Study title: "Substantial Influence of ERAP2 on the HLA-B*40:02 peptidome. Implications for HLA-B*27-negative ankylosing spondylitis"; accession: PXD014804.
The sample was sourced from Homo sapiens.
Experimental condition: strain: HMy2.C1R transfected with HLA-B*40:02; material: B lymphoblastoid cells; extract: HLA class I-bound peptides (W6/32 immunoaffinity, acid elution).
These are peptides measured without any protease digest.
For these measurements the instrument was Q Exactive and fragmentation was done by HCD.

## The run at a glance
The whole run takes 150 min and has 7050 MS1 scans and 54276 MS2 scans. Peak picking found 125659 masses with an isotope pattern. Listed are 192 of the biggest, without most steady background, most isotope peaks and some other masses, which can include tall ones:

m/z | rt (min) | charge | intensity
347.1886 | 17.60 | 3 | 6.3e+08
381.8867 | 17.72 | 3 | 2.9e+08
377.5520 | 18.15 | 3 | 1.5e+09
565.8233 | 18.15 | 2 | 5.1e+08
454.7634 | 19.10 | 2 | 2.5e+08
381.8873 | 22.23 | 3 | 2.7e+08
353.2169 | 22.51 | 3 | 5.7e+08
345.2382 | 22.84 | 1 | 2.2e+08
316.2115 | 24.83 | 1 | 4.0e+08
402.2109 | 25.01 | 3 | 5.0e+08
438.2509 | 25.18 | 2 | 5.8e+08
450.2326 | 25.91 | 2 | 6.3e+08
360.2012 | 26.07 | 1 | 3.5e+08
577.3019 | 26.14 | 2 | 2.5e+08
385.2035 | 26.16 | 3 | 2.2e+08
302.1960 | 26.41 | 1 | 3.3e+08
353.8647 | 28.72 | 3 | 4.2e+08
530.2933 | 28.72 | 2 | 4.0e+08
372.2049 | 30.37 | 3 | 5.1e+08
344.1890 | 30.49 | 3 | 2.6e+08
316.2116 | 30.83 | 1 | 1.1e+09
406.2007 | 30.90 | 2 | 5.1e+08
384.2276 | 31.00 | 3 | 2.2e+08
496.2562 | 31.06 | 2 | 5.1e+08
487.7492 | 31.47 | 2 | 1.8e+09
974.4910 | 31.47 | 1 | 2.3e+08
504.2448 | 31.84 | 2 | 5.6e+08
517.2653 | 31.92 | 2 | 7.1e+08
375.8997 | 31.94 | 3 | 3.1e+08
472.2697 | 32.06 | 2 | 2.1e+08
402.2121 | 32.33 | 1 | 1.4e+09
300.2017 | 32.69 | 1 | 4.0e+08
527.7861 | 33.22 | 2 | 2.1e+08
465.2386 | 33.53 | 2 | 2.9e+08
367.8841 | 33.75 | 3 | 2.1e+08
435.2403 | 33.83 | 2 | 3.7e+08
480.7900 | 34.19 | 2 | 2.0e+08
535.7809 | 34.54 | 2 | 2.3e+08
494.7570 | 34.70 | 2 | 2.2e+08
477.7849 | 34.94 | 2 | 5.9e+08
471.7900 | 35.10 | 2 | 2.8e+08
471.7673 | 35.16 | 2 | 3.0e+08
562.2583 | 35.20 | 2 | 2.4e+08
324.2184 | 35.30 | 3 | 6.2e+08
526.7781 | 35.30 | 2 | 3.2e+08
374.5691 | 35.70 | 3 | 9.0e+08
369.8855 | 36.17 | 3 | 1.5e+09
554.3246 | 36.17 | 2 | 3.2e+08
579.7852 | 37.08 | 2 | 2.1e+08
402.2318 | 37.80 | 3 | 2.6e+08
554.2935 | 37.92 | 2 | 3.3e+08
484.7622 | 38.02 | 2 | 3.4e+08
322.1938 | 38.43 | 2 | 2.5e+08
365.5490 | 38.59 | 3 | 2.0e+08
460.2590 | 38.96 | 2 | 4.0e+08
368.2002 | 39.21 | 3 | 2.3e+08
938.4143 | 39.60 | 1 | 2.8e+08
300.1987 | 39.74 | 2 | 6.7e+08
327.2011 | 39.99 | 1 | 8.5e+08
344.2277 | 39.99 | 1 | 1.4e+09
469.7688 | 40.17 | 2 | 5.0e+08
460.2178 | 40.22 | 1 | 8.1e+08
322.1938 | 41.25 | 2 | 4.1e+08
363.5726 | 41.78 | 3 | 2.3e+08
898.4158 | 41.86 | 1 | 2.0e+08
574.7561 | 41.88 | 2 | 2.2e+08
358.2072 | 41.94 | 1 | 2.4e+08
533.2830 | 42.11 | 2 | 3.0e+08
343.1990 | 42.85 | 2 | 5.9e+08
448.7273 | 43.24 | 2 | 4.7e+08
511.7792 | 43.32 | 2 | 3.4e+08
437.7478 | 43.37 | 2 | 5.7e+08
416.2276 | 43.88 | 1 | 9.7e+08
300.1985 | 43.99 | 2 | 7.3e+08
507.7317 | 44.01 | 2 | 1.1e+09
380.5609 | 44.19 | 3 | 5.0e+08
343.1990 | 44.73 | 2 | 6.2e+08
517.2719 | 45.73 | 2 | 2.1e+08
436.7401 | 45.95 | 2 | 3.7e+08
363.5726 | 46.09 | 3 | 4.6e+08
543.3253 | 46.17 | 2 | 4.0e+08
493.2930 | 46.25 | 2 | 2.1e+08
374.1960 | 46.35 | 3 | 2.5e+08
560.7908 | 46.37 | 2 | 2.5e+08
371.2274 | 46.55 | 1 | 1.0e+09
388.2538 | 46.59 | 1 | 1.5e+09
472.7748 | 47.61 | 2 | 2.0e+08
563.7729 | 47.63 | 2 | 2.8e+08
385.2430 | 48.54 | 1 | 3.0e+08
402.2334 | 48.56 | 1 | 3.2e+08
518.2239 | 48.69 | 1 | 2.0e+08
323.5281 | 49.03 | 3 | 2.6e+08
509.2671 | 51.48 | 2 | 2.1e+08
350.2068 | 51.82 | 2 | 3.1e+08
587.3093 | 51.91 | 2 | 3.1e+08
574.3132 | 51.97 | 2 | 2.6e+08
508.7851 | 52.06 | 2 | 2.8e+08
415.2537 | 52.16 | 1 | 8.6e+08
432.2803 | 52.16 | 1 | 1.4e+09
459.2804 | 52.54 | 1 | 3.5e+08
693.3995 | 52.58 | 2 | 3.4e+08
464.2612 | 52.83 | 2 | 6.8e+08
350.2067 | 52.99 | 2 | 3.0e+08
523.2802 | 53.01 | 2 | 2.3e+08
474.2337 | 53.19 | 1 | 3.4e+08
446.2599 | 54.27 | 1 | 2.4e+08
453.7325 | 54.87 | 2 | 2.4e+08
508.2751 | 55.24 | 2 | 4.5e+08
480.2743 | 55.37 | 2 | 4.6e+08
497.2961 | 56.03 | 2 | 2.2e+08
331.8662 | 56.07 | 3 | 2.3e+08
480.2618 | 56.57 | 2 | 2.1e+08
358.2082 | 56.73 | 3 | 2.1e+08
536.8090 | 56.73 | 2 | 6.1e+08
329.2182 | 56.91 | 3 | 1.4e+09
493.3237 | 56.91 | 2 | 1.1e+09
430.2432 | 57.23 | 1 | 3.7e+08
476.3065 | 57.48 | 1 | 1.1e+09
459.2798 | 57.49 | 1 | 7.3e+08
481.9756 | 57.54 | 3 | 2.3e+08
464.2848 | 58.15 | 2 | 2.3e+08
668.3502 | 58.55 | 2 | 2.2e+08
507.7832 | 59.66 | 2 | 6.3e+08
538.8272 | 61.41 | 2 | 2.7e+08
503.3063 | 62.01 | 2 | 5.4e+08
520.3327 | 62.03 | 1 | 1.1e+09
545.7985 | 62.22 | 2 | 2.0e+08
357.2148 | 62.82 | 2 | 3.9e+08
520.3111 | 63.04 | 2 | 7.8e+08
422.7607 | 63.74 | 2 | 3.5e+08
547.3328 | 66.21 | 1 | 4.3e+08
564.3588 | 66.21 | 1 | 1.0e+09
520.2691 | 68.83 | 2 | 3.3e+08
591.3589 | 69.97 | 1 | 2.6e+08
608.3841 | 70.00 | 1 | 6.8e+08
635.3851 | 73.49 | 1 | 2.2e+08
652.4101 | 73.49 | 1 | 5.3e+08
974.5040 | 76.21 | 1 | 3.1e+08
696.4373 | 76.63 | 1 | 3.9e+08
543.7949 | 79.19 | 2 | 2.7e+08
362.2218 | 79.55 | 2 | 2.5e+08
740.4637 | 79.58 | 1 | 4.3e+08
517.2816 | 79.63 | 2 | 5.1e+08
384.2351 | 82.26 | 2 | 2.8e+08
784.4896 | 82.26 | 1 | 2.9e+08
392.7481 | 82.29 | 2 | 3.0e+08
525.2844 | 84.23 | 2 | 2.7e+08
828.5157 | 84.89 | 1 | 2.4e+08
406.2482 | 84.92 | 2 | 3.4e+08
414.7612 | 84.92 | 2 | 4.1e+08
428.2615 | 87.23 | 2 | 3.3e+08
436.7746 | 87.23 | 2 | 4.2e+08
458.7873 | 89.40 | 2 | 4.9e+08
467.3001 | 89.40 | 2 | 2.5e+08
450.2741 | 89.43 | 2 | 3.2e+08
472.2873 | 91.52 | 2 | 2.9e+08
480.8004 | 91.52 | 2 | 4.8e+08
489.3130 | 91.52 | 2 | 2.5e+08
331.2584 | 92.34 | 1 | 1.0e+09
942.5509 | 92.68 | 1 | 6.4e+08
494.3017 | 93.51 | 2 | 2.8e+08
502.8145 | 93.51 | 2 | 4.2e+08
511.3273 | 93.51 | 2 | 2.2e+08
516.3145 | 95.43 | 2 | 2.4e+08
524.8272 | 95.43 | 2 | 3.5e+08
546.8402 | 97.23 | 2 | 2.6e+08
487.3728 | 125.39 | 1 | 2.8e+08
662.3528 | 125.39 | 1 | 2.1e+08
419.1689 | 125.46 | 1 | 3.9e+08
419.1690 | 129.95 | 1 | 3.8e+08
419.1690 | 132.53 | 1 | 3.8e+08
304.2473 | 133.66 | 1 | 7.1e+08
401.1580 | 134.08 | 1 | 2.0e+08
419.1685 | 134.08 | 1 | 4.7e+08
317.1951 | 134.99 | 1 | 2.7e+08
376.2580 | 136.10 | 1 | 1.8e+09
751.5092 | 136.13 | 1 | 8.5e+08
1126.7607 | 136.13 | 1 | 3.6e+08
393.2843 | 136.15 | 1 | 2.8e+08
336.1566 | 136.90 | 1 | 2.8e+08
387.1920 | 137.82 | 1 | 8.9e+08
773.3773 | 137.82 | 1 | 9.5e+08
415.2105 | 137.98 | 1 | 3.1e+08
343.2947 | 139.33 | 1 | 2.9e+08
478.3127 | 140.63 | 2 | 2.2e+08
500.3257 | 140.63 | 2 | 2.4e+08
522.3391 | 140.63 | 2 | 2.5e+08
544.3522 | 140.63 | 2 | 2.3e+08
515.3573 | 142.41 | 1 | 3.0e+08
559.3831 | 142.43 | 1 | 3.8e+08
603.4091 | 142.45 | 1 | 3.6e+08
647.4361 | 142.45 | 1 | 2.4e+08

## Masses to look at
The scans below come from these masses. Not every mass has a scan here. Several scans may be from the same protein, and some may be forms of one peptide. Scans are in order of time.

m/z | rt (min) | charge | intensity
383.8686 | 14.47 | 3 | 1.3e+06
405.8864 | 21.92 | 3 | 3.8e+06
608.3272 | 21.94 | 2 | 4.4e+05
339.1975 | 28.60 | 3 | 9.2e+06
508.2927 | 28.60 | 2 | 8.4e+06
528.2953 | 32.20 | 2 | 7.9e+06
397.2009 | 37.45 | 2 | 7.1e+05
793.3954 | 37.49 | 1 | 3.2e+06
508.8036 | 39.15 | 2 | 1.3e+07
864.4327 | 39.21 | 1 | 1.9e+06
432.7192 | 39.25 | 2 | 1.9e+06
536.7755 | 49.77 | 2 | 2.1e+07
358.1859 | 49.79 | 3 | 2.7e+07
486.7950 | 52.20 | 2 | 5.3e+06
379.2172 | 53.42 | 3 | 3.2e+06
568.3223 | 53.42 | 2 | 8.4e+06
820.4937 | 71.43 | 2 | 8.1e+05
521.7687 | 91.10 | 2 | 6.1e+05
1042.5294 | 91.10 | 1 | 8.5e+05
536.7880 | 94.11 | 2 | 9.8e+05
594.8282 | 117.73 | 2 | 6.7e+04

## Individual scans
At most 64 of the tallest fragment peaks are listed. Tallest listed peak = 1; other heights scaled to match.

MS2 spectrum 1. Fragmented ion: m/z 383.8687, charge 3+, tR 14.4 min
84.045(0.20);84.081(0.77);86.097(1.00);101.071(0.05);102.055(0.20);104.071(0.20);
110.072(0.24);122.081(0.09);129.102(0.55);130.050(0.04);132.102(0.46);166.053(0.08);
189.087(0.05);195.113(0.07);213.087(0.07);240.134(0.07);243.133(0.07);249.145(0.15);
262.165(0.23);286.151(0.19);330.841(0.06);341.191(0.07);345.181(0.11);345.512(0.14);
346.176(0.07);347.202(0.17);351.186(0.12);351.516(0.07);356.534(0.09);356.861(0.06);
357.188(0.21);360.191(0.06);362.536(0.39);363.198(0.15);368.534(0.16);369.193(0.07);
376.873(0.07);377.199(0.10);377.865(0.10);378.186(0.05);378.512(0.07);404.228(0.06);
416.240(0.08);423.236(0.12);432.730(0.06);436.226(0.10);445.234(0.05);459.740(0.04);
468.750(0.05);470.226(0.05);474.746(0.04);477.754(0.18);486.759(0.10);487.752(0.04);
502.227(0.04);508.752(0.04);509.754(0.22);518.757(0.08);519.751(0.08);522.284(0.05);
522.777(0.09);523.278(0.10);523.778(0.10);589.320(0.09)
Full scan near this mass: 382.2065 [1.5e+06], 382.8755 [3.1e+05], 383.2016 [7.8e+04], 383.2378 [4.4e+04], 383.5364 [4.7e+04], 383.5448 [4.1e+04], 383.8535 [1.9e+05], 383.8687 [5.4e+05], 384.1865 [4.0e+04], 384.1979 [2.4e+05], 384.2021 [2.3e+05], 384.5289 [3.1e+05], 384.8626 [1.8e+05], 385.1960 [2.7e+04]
Proposed peptide: REM[Oxidation]KAKEEL, 95%
Protein: TATA element modulatory factor (TMF1, P82094)
Peak identities:
132.102,y1
589.320,y5
432.730,y7^2
286.151,b2
445.234,b7^2
509.754,b8^2
243.133,y2-H2O
436.226,b7-H2O^2
362.536,p-CH4SO^3
377.865,p-H2O^3
84.045,imm E-H2O
84.081,imm K-NH3
86.097,imm L/I
102.055,imm E

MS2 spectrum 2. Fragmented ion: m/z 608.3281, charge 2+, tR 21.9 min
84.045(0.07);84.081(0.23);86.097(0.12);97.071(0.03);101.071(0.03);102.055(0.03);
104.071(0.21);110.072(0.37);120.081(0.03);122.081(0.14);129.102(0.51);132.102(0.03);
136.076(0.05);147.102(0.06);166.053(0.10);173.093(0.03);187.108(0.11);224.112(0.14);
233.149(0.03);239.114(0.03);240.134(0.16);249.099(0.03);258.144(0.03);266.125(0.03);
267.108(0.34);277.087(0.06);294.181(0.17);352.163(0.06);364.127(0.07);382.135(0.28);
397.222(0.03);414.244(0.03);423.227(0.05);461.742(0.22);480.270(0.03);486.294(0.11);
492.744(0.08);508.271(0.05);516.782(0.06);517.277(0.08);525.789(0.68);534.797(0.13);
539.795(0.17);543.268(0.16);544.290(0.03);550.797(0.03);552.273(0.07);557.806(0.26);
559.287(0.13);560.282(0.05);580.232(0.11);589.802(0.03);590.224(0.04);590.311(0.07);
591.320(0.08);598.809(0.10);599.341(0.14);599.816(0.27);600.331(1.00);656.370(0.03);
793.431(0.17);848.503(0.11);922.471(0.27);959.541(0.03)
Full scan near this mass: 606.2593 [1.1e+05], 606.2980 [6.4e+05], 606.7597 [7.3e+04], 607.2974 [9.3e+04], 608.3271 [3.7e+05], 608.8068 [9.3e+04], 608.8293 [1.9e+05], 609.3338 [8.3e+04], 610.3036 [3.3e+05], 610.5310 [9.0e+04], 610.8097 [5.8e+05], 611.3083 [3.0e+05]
Proposed peptide: KERELHEKF, 99%
Protein: Septin-8 (SEPTIN8, Q92599)
Peak identities:
294.181,y2
423.227,y3
560.282,y4
544.290,y8^2
258.144,b2
414.244,b3
656.370,b5
793.431,b6
397.222,b6^2
922.471,b7
461.742,b7^2
525.789,b8^2
240.134,b2-H2O
516.782,b8-H2O^2
517.277,b8-NH3^2
599.816,p-NH3^2
84.045,imm E-H2O
84.081,imm K-NH3
86.097,imm L/I
102.055,imm E
110.072,imm H
120.081,imm F

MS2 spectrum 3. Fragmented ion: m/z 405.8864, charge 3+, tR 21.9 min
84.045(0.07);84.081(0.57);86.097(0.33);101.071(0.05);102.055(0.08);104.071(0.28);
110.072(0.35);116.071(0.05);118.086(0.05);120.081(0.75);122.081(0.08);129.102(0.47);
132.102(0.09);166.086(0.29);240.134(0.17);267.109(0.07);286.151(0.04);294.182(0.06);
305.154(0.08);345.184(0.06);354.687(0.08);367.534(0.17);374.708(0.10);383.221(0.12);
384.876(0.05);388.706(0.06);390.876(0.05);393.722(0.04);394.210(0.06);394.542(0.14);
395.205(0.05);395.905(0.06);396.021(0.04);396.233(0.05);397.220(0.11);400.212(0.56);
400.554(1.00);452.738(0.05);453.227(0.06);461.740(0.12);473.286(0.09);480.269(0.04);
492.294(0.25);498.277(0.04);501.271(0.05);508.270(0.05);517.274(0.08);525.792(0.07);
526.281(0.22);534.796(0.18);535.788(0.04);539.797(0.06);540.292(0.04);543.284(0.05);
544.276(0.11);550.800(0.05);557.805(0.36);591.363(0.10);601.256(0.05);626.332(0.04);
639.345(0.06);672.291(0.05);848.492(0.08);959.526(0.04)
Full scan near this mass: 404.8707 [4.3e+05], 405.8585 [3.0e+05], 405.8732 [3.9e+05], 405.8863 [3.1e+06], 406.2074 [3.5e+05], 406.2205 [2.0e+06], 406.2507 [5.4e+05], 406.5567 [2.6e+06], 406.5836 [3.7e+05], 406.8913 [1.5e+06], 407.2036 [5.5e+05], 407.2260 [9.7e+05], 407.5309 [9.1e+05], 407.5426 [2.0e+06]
The same neutral mass as scan 2, in a different charge state and at about the same time. Recurring here: scan 2's b6^2, b7^2, b8^2 and y2.
Proposed peptide: KERELHEKF, 99%
Protein: Septin-8 (SEPTIN8, Q92599)
Peak identities:
166.086,y1
294.182,y2
544.276,y8^2
543.284,b4
397.220,b6^2
461.740,b7^2
525.792,b8^2
240.134,b2-H2O
396.233,b3-H2O
639.345,b5-NH3
388.706,b6-NH3^2
452.738,b7-H2O^2
453.227,b7-NH3^2
517.274,b8-NH3^2
400.212,p-NH3^3
395.205,int. HEK
84.045,imm E-H2O
84.081,imm K-NH3
86.097,imm L/I
102.055,imm E
110.072,imm H
120.081,imm F

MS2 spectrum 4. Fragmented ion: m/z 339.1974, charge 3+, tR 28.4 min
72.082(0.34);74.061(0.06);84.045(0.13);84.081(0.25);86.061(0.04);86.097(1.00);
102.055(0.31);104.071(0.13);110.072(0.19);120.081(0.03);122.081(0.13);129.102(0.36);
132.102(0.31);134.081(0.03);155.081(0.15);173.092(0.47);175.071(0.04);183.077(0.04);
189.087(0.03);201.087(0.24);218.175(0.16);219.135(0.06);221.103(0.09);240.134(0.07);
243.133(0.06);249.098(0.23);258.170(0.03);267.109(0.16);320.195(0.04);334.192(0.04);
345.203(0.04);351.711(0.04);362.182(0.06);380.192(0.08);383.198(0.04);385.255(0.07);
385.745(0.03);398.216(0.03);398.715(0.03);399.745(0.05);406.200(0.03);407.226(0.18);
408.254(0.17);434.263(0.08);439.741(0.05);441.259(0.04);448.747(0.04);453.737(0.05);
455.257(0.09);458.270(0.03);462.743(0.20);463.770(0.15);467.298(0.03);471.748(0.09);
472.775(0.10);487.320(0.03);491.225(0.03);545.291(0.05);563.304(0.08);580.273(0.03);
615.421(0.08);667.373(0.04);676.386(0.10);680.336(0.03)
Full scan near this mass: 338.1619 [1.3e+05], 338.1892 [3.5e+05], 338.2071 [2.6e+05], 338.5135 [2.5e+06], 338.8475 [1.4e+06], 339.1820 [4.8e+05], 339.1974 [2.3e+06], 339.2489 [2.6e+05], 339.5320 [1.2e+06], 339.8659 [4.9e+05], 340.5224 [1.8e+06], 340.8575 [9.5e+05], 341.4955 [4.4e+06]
Proposed peptide: AEAEKKVQL, 99%
Protein: TATA element modulatory factor (TMF1, P82094)
Peak identities:
132.102,y1
487.320,y4
615.421,y5
408.254,y7^2
472.775,y8^2
201.087,b2
243.133,y2-NH3
399.745,y7-NH3^2
463.770,y8-H2O^2
183.077,b2-H2O
173.092,a2
72.082,imm V
84.045,imm E-H2O
84.081,imm K-NH3
86.097,imm L/I
102.055,imm E

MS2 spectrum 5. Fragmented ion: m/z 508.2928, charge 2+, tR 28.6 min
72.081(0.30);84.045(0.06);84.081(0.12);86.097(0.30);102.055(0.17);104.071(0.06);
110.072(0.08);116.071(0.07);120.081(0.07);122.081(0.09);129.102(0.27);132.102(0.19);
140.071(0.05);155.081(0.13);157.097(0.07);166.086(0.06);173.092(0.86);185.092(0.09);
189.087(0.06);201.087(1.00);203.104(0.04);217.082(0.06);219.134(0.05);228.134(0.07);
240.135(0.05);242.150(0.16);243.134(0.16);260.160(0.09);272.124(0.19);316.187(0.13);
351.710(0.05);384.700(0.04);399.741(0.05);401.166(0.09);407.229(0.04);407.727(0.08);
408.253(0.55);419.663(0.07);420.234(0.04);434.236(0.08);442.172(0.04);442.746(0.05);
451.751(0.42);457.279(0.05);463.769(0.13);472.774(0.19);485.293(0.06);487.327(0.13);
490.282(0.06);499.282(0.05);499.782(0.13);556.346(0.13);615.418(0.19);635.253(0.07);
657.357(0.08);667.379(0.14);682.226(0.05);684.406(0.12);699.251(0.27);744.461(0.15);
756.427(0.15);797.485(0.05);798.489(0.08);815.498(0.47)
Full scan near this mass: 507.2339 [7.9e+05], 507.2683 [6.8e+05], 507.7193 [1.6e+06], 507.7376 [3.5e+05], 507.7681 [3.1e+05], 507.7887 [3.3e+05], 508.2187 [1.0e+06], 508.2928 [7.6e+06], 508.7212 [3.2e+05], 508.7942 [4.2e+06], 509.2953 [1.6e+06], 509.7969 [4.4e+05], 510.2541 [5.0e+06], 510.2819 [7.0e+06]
Same neutral mass as scan 4, at another charge and at about the same time. Recurring here: that scan's b2, y1, y4, y5, y7^2 and y8^2.
Proposed peptide: AEAEKKVQL, 99%
Protein: TATA element modulatory factor (TMF1, P82094)
Peak identities:
132.102,y1
260.160,y2
487.327,y4
615.418,y5
744.461,y6
815.498,y7
408.253,y7^2
472.774,y8^2
201.087,b2
272.124,b3
401.166,b4
657.357,b6
756.427,b7
442.746,b8^2
242.150,y2-H2O
243.134,y2-NH3
797.485,y7-H2O
399.741,y7-NH3^2
463.769,y8-H2O^2
434.236,b8-NH3^2
173.092,a2
499.282,p-H2O^2
499.782,p-NH3^2
228.134,int. VQ
457.279,int. AEKK
72.081,imm V
84.045,imm E-H2O
84.081,imm K-NH3
86.097,imm L/I
102.055,imm E

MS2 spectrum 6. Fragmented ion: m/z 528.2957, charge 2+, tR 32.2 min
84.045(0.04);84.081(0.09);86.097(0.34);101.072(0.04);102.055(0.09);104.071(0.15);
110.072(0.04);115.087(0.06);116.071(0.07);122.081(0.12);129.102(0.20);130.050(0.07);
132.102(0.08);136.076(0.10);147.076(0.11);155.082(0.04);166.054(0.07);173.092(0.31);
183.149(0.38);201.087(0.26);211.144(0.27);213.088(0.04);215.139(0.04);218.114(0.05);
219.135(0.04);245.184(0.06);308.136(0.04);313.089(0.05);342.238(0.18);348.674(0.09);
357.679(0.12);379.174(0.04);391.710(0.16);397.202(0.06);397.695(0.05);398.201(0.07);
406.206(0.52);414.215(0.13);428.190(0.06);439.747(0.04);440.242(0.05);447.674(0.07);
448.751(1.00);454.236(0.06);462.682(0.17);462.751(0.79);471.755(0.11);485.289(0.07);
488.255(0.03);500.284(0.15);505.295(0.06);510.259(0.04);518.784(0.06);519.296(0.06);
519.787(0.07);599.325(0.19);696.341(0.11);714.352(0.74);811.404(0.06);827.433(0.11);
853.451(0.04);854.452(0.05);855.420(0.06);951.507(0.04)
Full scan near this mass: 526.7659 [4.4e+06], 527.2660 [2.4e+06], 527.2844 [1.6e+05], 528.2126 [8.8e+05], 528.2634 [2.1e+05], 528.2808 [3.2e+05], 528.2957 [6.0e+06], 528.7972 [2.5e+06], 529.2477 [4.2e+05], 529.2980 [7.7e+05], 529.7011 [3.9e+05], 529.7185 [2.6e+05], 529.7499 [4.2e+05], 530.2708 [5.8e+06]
Proposed peptide: AERNKDPIL, 99%
Protein: Methyltransferase-like 26 (METTL26, Q96S19)
Peak identities:
132.102,y1
245.184,y2
342.238,y3
201.087,b2
599.325,b5
714.352,b6
357.679,b6^2
811.404,b7
406.206,b7^2
462.751,b8^2
696.341,b6-H2O
348.674,b6-H2O^2
397.202,b7-H2O^2
397.695,b7-NH3^2
454.236,b8-NH3^2
173.092,a2
519.787,p-NH3^2
183.149,int. PI-CO
211.144,int. PI
213.088,int. DP
84.045,imm E-H2O
84.081,imm K-NH3
86.097,imm L/I
102.055,imm E

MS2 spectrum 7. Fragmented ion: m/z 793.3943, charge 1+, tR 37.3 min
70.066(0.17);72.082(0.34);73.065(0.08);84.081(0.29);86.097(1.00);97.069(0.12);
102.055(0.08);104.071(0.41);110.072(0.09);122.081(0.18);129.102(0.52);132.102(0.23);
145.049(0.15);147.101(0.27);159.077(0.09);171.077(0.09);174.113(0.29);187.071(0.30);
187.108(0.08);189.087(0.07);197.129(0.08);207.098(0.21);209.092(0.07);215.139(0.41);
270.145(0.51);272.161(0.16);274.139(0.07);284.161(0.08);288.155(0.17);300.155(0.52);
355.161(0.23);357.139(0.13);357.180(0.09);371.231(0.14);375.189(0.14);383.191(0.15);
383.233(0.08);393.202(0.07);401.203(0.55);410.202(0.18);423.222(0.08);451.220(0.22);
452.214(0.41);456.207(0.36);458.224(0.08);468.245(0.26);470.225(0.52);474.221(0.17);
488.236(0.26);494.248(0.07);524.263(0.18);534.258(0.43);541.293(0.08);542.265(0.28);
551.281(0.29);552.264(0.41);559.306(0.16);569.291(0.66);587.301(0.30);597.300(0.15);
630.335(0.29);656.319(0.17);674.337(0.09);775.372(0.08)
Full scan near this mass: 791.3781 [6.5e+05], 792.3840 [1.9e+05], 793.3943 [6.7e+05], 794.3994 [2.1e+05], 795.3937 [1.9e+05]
Proposed peptide: GEITSVST, 99%
Protein: Negative elongation factor C/D (NELFCD, Q8IXH7)
Peak identities:
207.098,y2
393.202,y4
494.248,y5
187.071,b2
300.155,b3
401.203,b4
488.236,b5
587.301,b6
674.337,b7
189.087,y2-H2O
288.155,y3-H2O
375.189,y4-H2O
383.191,b4-H2O
470.225,b5-H2O
569.291,b6-H2O
656.319,b7-H2O
159.077,a2
272.161,a3
559.306,a6
274.139,int. SVS
72.082,imm V
86.097,imm L/I
102.055,imm E

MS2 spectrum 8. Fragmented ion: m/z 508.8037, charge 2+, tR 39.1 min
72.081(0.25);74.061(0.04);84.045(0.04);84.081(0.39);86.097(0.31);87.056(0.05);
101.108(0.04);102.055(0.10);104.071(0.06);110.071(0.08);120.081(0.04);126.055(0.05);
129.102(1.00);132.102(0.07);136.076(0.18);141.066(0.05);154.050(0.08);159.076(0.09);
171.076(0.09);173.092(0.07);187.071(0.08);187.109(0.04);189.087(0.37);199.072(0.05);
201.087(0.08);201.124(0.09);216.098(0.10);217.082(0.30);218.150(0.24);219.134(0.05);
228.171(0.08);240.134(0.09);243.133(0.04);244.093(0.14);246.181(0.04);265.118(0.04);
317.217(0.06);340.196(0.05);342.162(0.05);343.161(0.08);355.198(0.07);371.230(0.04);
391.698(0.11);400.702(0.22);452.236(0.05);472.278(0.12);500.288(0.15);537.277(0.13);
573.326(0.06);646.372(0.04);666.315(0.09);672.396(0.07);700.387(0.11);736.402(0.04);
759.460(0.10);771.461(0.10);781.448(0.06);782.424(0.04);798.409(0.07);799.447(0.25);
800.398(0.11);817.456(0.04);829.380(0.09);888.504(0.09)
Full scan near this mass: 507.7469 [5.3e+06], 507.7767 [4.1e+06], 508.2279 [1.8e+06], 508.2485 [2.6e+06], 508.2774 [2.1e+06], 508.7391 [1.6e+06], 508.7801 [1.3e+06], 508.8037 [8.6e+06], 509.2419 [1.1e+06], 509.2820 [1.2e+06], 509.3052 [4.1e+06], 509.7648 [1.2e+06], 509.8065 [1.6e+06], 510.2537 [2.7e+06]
Proposed peptide: KEIESIVKA, 99%
Protein: Iron-sulfur cluster co-chaperone protein HscB (HSCB, Q8IWL3)
Peak identities:
218.150,y2
317.217,y3
646.372,y6
759.460,y7
888.504,y8
371.230,b3
700.387,b6
799.447,b7
201.124,y2-NH3
240.134,b2-H2O
781.448,b7-H2O
782.424,b7-NH3
101.108,a1
672.396,a6
771.461,a7
500.288,p-NH3^2
72.081,imm V
84.045,imm E-H2O
84.081,imm K-NH3
86.097,imm L/I
102.055,imm E

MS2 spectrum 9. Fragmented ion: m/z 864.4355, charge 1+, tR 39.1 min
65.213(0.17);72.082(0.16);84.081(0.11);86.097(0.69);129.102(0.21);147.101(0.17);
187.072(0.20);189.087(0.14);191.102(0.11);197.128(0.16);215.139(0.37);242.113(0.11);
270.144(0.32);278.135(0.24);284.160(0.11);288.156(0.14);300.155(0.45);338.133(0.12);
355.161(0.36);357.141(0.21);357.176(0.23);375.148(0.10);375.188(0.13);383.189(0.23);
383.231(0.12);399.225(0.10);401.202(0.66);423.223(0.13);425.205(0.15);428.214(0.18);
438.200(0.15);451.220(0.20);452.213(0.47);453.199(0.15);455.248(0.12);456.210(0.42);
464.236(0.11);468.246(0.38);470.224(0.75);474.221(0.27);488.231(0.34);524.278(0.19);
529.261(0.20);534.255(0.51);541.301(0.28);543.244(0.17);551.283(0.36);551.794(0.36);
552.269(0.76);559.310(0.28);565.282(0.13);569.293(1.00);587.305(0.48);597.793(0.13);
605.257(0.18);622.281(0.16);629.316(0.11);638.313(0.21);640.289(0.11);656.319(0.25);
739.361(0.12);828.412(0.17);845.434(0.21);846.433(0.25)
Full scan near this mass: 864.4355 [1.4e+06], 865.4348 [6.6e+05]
Relative to scan 7, the neutral mass is about 71.04 Da heavier. Recurring here: that scan's b2, b3, b4, b5 and b6. Shifted by that mass: scan 7's y2 to 278.135 (y3 here), y4 to 464.236 (y5 here), y5 to 565.282 (y6 here).
Proposed peptide: GEITSVSTA, 99%
Protein: Negative elongation factor C/D (NELFCD, Q8IXH7)
Peak identities:
191.102,y2
278.135,y3
464.236,y5
565.282,y6
187.072,b2
300.155,b3
401.202,b4
488.231,b5
587.305,b6
383.189,b4-H2O
470.224,b5-H2O
569.293,b6-H2O
656.319,b7-H2O
559.310,a6
270.144,int. TSV-H2O
288.156,int. TSV
375.188,int. TSVS
72.082,imm V
86.097,imm L/I

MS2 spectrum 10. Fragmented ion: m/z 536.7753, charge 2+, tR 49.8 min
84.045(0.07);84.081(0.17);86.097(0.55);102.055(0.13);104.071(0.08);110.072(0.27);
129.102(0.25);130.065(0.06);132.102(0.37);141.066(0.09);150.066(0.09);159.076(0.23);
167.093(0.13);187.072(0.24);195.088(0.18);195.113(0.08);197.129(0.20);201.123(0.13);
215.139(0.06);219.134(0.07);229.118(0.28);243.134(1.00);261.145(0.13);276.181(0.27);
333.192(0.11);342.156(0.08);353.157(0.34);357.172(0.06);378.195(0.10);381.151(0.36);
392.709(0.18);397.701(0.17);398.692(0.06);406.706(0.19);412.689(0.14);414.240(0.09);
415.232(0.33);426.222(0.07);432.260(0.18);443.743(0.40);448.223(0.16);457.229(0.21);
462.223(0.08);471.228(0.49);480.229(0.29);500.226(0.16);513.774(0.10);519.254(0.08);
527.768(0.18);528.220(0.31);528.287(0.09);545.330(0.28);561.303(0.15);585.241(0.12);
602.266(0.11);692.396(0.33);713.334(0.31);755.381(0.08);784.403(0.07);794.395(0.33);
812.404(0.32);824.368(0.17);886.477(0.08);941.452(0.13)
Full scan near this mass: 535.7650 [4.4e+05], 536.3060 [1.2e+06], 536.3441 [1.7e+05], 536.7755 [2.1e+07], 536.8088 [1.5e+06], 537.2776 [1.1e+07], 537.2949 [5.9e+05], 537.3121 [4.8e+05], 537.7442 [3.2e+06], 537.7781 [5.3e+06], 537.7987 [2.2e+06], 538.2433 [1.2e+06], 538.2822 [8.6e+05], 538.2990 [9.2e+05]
Proposed peptide: GEGHFGKVEL, 99%
Protein: Tyrosine-protein kinase JAK1 (JAK1, P23458)
Peak identities:
132.102,y1
261.145,y2
545.330,y5
692.396,y6
415.232,y7^2
886.477,y8
443.743,y8^2
187.072,b2
381.151,b4
528.220,b5
585.241,b6
713.334,b7
357.172,b7^2
812.404,b8
406.706,b8^2
941.452,b9
471.228,b9^2
243.134,y2-H2O
794.395,b8-H2O
397.701,b8-H2O^2
462.223,b9-H2O^2
159.076,a2
353.157,a4
500.226,a5
527.768,p-H2O^2
167.093,int. GH-CO
195.088,int. GH
201.123,int. VE-CO
229.118,int. VE
333.192,int. FGK
342.156,int. GHF
432.260,int. FGKV
84.045,imm E-H2O
84.081,imm K-NH3
86.097,imm L/I
102.055,imm E
110.072,imm H

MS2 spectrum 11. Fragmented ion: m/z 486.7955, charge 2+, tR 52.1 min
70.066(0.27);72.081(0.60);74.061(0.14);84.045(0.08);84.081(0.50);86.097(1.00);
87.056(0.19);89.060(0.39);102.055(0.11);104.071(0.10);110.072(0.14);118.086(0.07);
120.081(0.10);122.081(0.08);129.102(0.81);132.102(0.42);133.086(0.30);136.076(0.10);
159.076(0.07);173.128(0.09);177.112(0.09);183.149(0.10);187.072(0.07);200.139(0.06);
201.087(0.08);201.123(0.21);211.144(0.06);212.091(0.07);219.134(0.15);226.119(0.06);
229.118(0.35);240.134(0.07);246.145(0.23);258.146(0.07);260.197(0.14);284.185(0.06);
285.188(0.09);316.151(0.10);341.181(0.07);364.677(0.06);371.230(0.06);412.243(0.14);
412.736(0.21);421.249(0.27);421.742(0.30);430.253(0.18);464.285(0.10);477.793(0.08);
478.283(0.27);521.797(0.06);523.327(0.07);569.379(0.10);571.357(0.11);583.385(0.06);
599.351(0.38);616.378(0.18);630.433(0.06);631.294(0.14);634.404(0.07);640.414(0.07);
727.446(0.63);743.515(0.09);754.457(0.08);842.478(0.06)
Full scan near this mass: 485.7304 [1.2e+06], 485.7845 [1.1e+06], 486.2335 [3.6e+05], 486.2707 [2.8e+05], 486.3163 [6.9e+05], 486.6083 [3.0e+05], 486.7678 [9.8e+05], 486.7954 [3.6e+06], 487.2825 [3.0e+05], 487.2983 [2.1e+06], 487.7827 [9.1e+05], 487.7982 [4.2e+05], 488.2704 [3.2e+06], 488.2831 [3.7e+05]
Proposed peptide: KEVNKKQV, 90%
Protein: Adhesion G protein-coupled receptor F5 (ADGRF5, Q8IZF2)
Peak identities:
118.086,y1
246.145,y2
616.378,y5
258.146,b2
599.351,b5
727.446,b6
229.118,y2-NH3
240.134,b2-H2O
571.357,a5
477.793,p-H2O^2
478.283,p-NH3^2
72.081,imm V
84.045,imm E-H2O
84.081,imm K-NH3
87.056,imm N
102.055,imm E

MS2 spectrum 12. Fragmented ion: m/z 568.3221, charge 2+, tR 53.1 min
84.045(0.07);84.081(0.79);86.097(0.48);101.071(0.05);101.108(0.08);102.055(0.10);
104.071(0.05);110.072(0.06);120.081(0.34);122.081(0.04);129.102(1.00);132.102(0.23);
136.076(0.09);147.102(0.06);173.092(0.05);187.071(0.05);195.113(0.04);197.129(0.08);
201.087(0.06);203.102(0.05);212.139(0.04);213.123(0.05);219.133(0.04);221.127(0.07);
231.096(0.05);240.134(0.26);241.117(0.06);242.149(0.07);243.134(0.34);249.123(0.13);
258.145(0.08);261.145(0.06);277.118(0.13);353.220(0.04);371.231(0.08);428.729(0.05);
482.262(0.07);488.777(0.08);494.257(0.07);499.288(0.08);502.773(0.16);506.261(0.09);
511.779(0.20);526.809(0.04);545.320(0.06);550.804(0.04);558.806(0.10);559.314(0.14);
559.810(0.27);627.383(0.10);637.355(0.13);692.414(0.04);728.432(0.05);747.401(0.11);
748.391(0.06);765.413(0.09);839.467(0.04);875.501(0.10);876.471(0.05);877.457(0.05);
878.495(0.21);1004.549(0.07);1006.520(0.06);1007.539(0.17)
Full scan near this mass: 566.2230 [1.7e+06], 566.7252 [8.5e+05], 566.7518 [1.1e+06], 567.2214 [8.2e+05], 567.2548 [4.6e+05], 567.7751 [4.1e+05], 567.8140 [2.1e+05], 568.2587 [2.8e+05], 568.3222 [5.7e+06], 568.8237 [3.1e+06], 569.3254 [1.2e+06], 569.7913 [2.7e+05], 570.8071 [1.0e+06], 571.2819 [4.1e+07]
Proposed peptide: KELQKTFEI, 99%
Protein: Centrosomal protein POC5 (POC5, Q8NA72)
Peak identities:
132.102,y1
261.145,y2
637.355,y5
765.413,y6
878.495,y7
1007.539,y8
258.145,b2
371.231,b3
499.288,b4
627.383,b5
728.432,b6
875.501,b7
1004.549,b8
502.773,b8^2
243.134,y2-H2O
747.401,y6-H2O
748.391,y6-NH3
240.134,b2-H2O
241.117,b2-NH3
353.220,b3-H2O
482.262,b4-NH3
494.257,b8-NH3^2
101.108,a1
559.314,p-H2O^2
559.810,p-NH3^2
221.127,int. TF-CO
242.149,int. LQ
249.123,int. TF
277.118,int. FE
506.261,int. KTFE
84.045,imm E-H2O
84.081,imm K-NH3
86.097,imm L/I
101.071,imm Q
102.055,imm E
120.081,imm F

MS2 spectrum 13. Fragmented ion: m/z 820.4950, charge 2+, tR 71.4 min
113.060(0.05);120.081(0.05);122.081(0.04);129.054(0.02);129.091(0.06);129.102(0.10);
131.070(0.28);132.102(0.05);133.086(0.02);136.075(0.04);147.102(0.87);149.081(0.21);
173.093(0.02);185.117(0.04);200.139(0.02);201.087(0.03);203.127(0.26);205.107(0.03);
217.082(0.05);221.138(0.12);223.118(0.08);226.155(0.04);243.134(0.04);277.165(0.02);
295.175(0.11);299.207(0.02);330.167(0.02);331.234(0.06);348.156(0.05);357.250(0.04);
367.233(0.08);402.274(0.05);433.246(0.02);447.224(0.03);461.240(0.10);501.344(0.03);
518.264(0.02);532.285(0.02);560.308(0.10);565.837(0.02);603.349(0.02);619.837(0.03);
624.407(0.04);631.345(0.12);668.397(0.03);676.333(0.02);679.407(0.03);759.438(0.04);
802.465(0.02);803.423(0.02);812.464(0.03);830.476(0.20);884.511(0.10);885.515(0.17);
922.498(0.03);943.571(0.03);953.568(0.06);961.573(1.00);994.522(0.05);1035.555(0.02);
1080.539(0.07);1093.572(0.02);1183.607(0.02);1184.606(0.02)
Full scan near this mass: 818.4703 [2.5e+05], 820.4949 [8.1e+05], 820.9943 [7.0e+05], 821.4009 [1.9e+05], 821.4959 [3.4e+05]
Proposed peptide: unidentified

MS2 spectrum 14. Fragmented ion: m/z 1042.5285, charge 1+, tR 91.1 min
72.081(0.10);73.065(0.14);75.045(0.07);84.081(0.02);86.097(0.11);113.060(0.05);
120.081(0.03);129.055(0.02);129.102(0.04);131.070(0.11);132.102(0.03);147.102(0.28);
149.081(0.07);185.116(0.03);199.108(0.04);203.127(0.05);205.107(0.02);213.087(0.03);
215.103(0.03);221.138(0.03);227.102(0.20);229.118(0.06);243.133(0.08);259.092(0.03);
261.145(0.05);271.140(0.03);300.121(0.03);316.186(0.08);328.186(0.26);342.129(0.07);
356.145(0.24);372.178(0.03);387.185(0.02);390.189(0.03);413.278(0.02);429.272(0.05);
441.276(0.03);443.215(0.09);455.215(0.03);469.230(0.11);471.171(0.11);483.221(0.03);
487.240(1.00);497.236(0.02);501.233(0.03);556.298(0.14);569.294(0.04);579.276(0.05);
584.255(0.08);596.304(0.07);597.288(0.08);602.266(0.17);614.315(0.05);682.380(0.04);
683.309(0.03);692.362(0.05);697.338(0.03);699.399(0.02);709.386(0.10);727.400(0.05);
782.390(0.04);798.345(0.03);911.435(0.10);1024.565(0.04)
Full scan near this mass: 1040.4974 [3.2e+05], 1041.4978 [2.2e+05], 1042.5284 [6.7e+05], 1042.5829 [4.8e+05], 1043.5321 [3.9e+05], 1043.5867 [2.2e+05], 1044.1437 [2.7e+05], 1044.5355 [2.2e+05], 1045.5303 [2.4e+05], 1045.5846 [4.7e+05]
Proposed peptide: IDVLDPEEL, 99%
Protein: Protein PBDC1 (PBDC1, Q9BVG4)
Peak identities:
132.102,y1
261.145,y2
390.189,y3
487.240,y4
602.266,y5
229.118,b2
328.186,b3
556.298,b5
782.390,b7
911.435,b8
243.133,y2-H2O
372.178,y3-H2O
469.230,y4-H2O
584.255,y5-H2O
697.338,y6-H2O
199.108,int. PE-CO
213.087,int. DP
215.103,int. DV
227.102,int. PE
259.092,int. EE
342.129,int. DPE
356.145,int. PEE
443.215,int. DVLD
455.215,int. LDPE
471.171,int. DPEE
72.081,imm V
86.097,imm L/I

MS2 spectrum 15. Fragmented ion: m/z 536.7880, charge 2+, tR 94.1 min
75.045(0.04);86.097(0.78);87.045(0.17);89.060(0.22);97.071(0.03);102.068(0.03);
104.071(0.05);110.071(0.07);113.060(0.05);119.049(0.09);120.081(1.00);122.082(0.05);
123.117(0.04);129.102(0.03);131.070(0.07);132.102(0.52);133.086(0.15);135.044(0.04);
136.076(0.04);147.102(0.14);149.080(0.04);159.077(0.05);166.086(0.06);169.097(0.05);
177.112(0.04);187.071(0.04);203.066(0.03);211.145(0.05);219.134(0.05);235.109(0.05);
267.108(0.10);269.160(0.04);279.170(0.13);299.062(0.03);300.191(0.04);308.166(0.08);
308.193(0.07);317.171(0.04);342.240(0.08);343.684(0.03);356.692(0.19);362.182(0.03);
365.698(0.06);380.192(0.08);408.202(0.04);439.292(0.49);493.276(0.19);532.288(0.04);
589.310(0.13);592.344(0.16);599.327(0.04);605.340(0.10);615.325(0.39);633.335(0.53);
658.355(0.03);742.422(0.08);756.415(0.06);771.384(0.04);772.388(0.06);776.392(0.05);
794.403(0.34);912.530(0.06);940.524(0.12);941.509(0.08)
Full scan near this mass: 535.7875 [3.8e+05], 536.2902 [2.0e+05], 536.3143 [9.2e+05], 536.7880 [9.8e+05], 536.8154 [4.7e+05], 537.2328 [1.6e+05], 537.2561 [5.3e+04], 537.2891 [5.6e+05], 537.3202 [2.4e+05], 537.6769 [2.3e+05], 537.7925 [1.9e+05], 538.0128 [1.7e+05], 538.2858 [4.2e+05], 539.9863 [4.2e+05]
Proposed peptide: HEILVSDFL, 99%
Protein: Centrosomal protein POC5 (POC5, Q8NA72)
Peak identities:
132.102,y1
279.170,y2
267.108,b2
380.192,b3
493.276,b4
592.344,b5
794.403,b7
362.182,b3-H2O
776.392,b7-H2O
203.066,int. SD
300.191,int. LVS
86.097,imm L/I
110.071,imm H
120.081,imm F

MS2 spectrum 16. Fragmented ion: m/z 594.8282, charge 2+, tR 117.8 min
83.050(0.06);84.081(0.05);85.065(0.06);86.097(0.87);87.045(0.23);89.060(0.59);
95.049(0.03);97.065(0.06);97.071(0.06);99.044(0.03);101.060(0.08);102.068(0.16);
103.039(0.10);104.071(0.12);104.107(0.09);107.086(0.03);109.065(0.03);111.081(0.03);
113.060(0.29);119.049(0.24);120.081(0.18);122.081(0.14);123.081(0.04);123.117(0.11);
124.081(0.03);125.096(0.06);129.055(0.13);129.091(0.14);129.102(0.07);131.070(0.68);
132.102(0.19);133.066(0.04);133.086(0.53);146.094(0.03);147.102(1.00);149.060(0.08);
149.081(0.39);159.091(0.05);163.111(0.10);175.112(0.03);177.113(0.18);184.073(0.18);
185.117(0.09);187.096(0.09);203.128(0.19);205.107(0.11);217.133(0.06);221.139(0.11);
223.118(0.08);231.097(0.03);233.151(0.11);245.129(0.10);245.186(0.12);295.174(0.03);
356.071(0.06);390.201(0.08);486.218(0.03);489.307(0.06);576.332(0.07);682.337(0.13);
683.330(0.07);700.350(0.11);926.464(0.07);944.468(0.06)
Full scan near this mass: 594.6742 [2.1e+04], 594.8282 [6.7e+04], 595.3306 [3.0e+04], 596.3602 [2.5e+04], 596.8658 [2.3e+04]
Proposed peptide: QEIDITPFLL, 90%
Protein: KICSTOR complex protein SZT2 (SZT2, Q5T011)
Peak identities:
132.102,y1
245.186,y2
489.307,y4
486.218,b4
700.350,b6
944.468,b8
682.337,b6-H2O
683.330,b6-NH3
926.464,b8-H2O
86.097,imm L/I
120.081,imm F

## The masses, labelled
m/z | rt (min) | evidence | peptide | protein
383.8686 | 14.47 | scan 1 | REM[Oxidation]KAKEEL | TMF1
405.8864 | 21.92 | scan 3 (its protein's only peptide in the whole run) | KERELHEKF | SEPTIN8 (rests on one peptide)
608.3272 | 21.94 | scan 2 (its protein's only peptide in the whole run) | KERELHEKF | SEPTIN8 (rests on one peptide)
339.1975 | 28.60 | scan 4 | AEAEKKVQL | TMF1
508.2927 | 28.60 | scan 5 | AEAEKKVQL | TMF1
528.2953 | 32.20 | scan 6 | AERNKDPIL | METTL26
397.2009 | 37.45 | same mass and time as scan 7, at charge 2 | GEITSVST | NELFCD
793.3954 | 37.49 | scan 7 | GEITSVST | NELFCD
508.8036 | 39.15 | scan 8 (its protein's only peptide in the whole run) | KEIESIVKA | HSCB (rests on one peptide)
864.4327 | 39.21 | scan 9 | GEITSVSTA | NELFCD
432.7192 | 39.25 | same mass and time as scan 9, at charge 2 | GEITSVSTA | NELFCD
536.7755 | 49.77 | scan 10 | GEGHFGKVEL | JAK1
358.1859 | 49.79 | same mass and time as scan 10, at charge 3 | GEGHFGKVEL | JAK1
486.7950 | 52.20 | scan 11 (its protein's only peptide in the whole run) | KEVNKKQV | ADGRF5 (rests on one peptide)
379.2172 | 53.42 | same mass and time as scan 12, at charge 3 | KELQKTFEI | POC5
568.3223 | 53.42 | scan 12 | KELQKTFEI | POC5
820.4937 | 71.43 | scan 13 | unassigned | -
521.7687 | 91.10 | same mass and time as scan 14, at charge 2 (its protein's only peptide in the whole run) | IDVLDPEEL | PBDC1 (rests on one peptide)
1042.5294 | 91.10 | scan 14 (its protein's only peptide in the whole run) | IDVLDPEEL | PBDC1 (rests on one peptide)
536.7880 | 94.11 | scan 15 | HEILVSDFL | POC5
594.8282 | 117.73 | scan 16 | QEIDITPFLL | SZT2

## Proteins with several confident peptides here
- Scans 1, 4 and 5: 2 peptides of TATA element modulatory factor (TMF1, P82094). These scans cover residues 508-516 and 688-696 of its 1093 residues.
- Scans 7 and 9: 2 peptides of Negative elongation factor C/D (NELFCD, Q8IXH7). These scans cover residues 186-194 of its 590 residues.
- Scans 12 and 15: 2 peptides of Centrosomal protein POC5 (POC5, Q8NA72). These scans cover residues 142-150 and 215-223 of its 575 residues.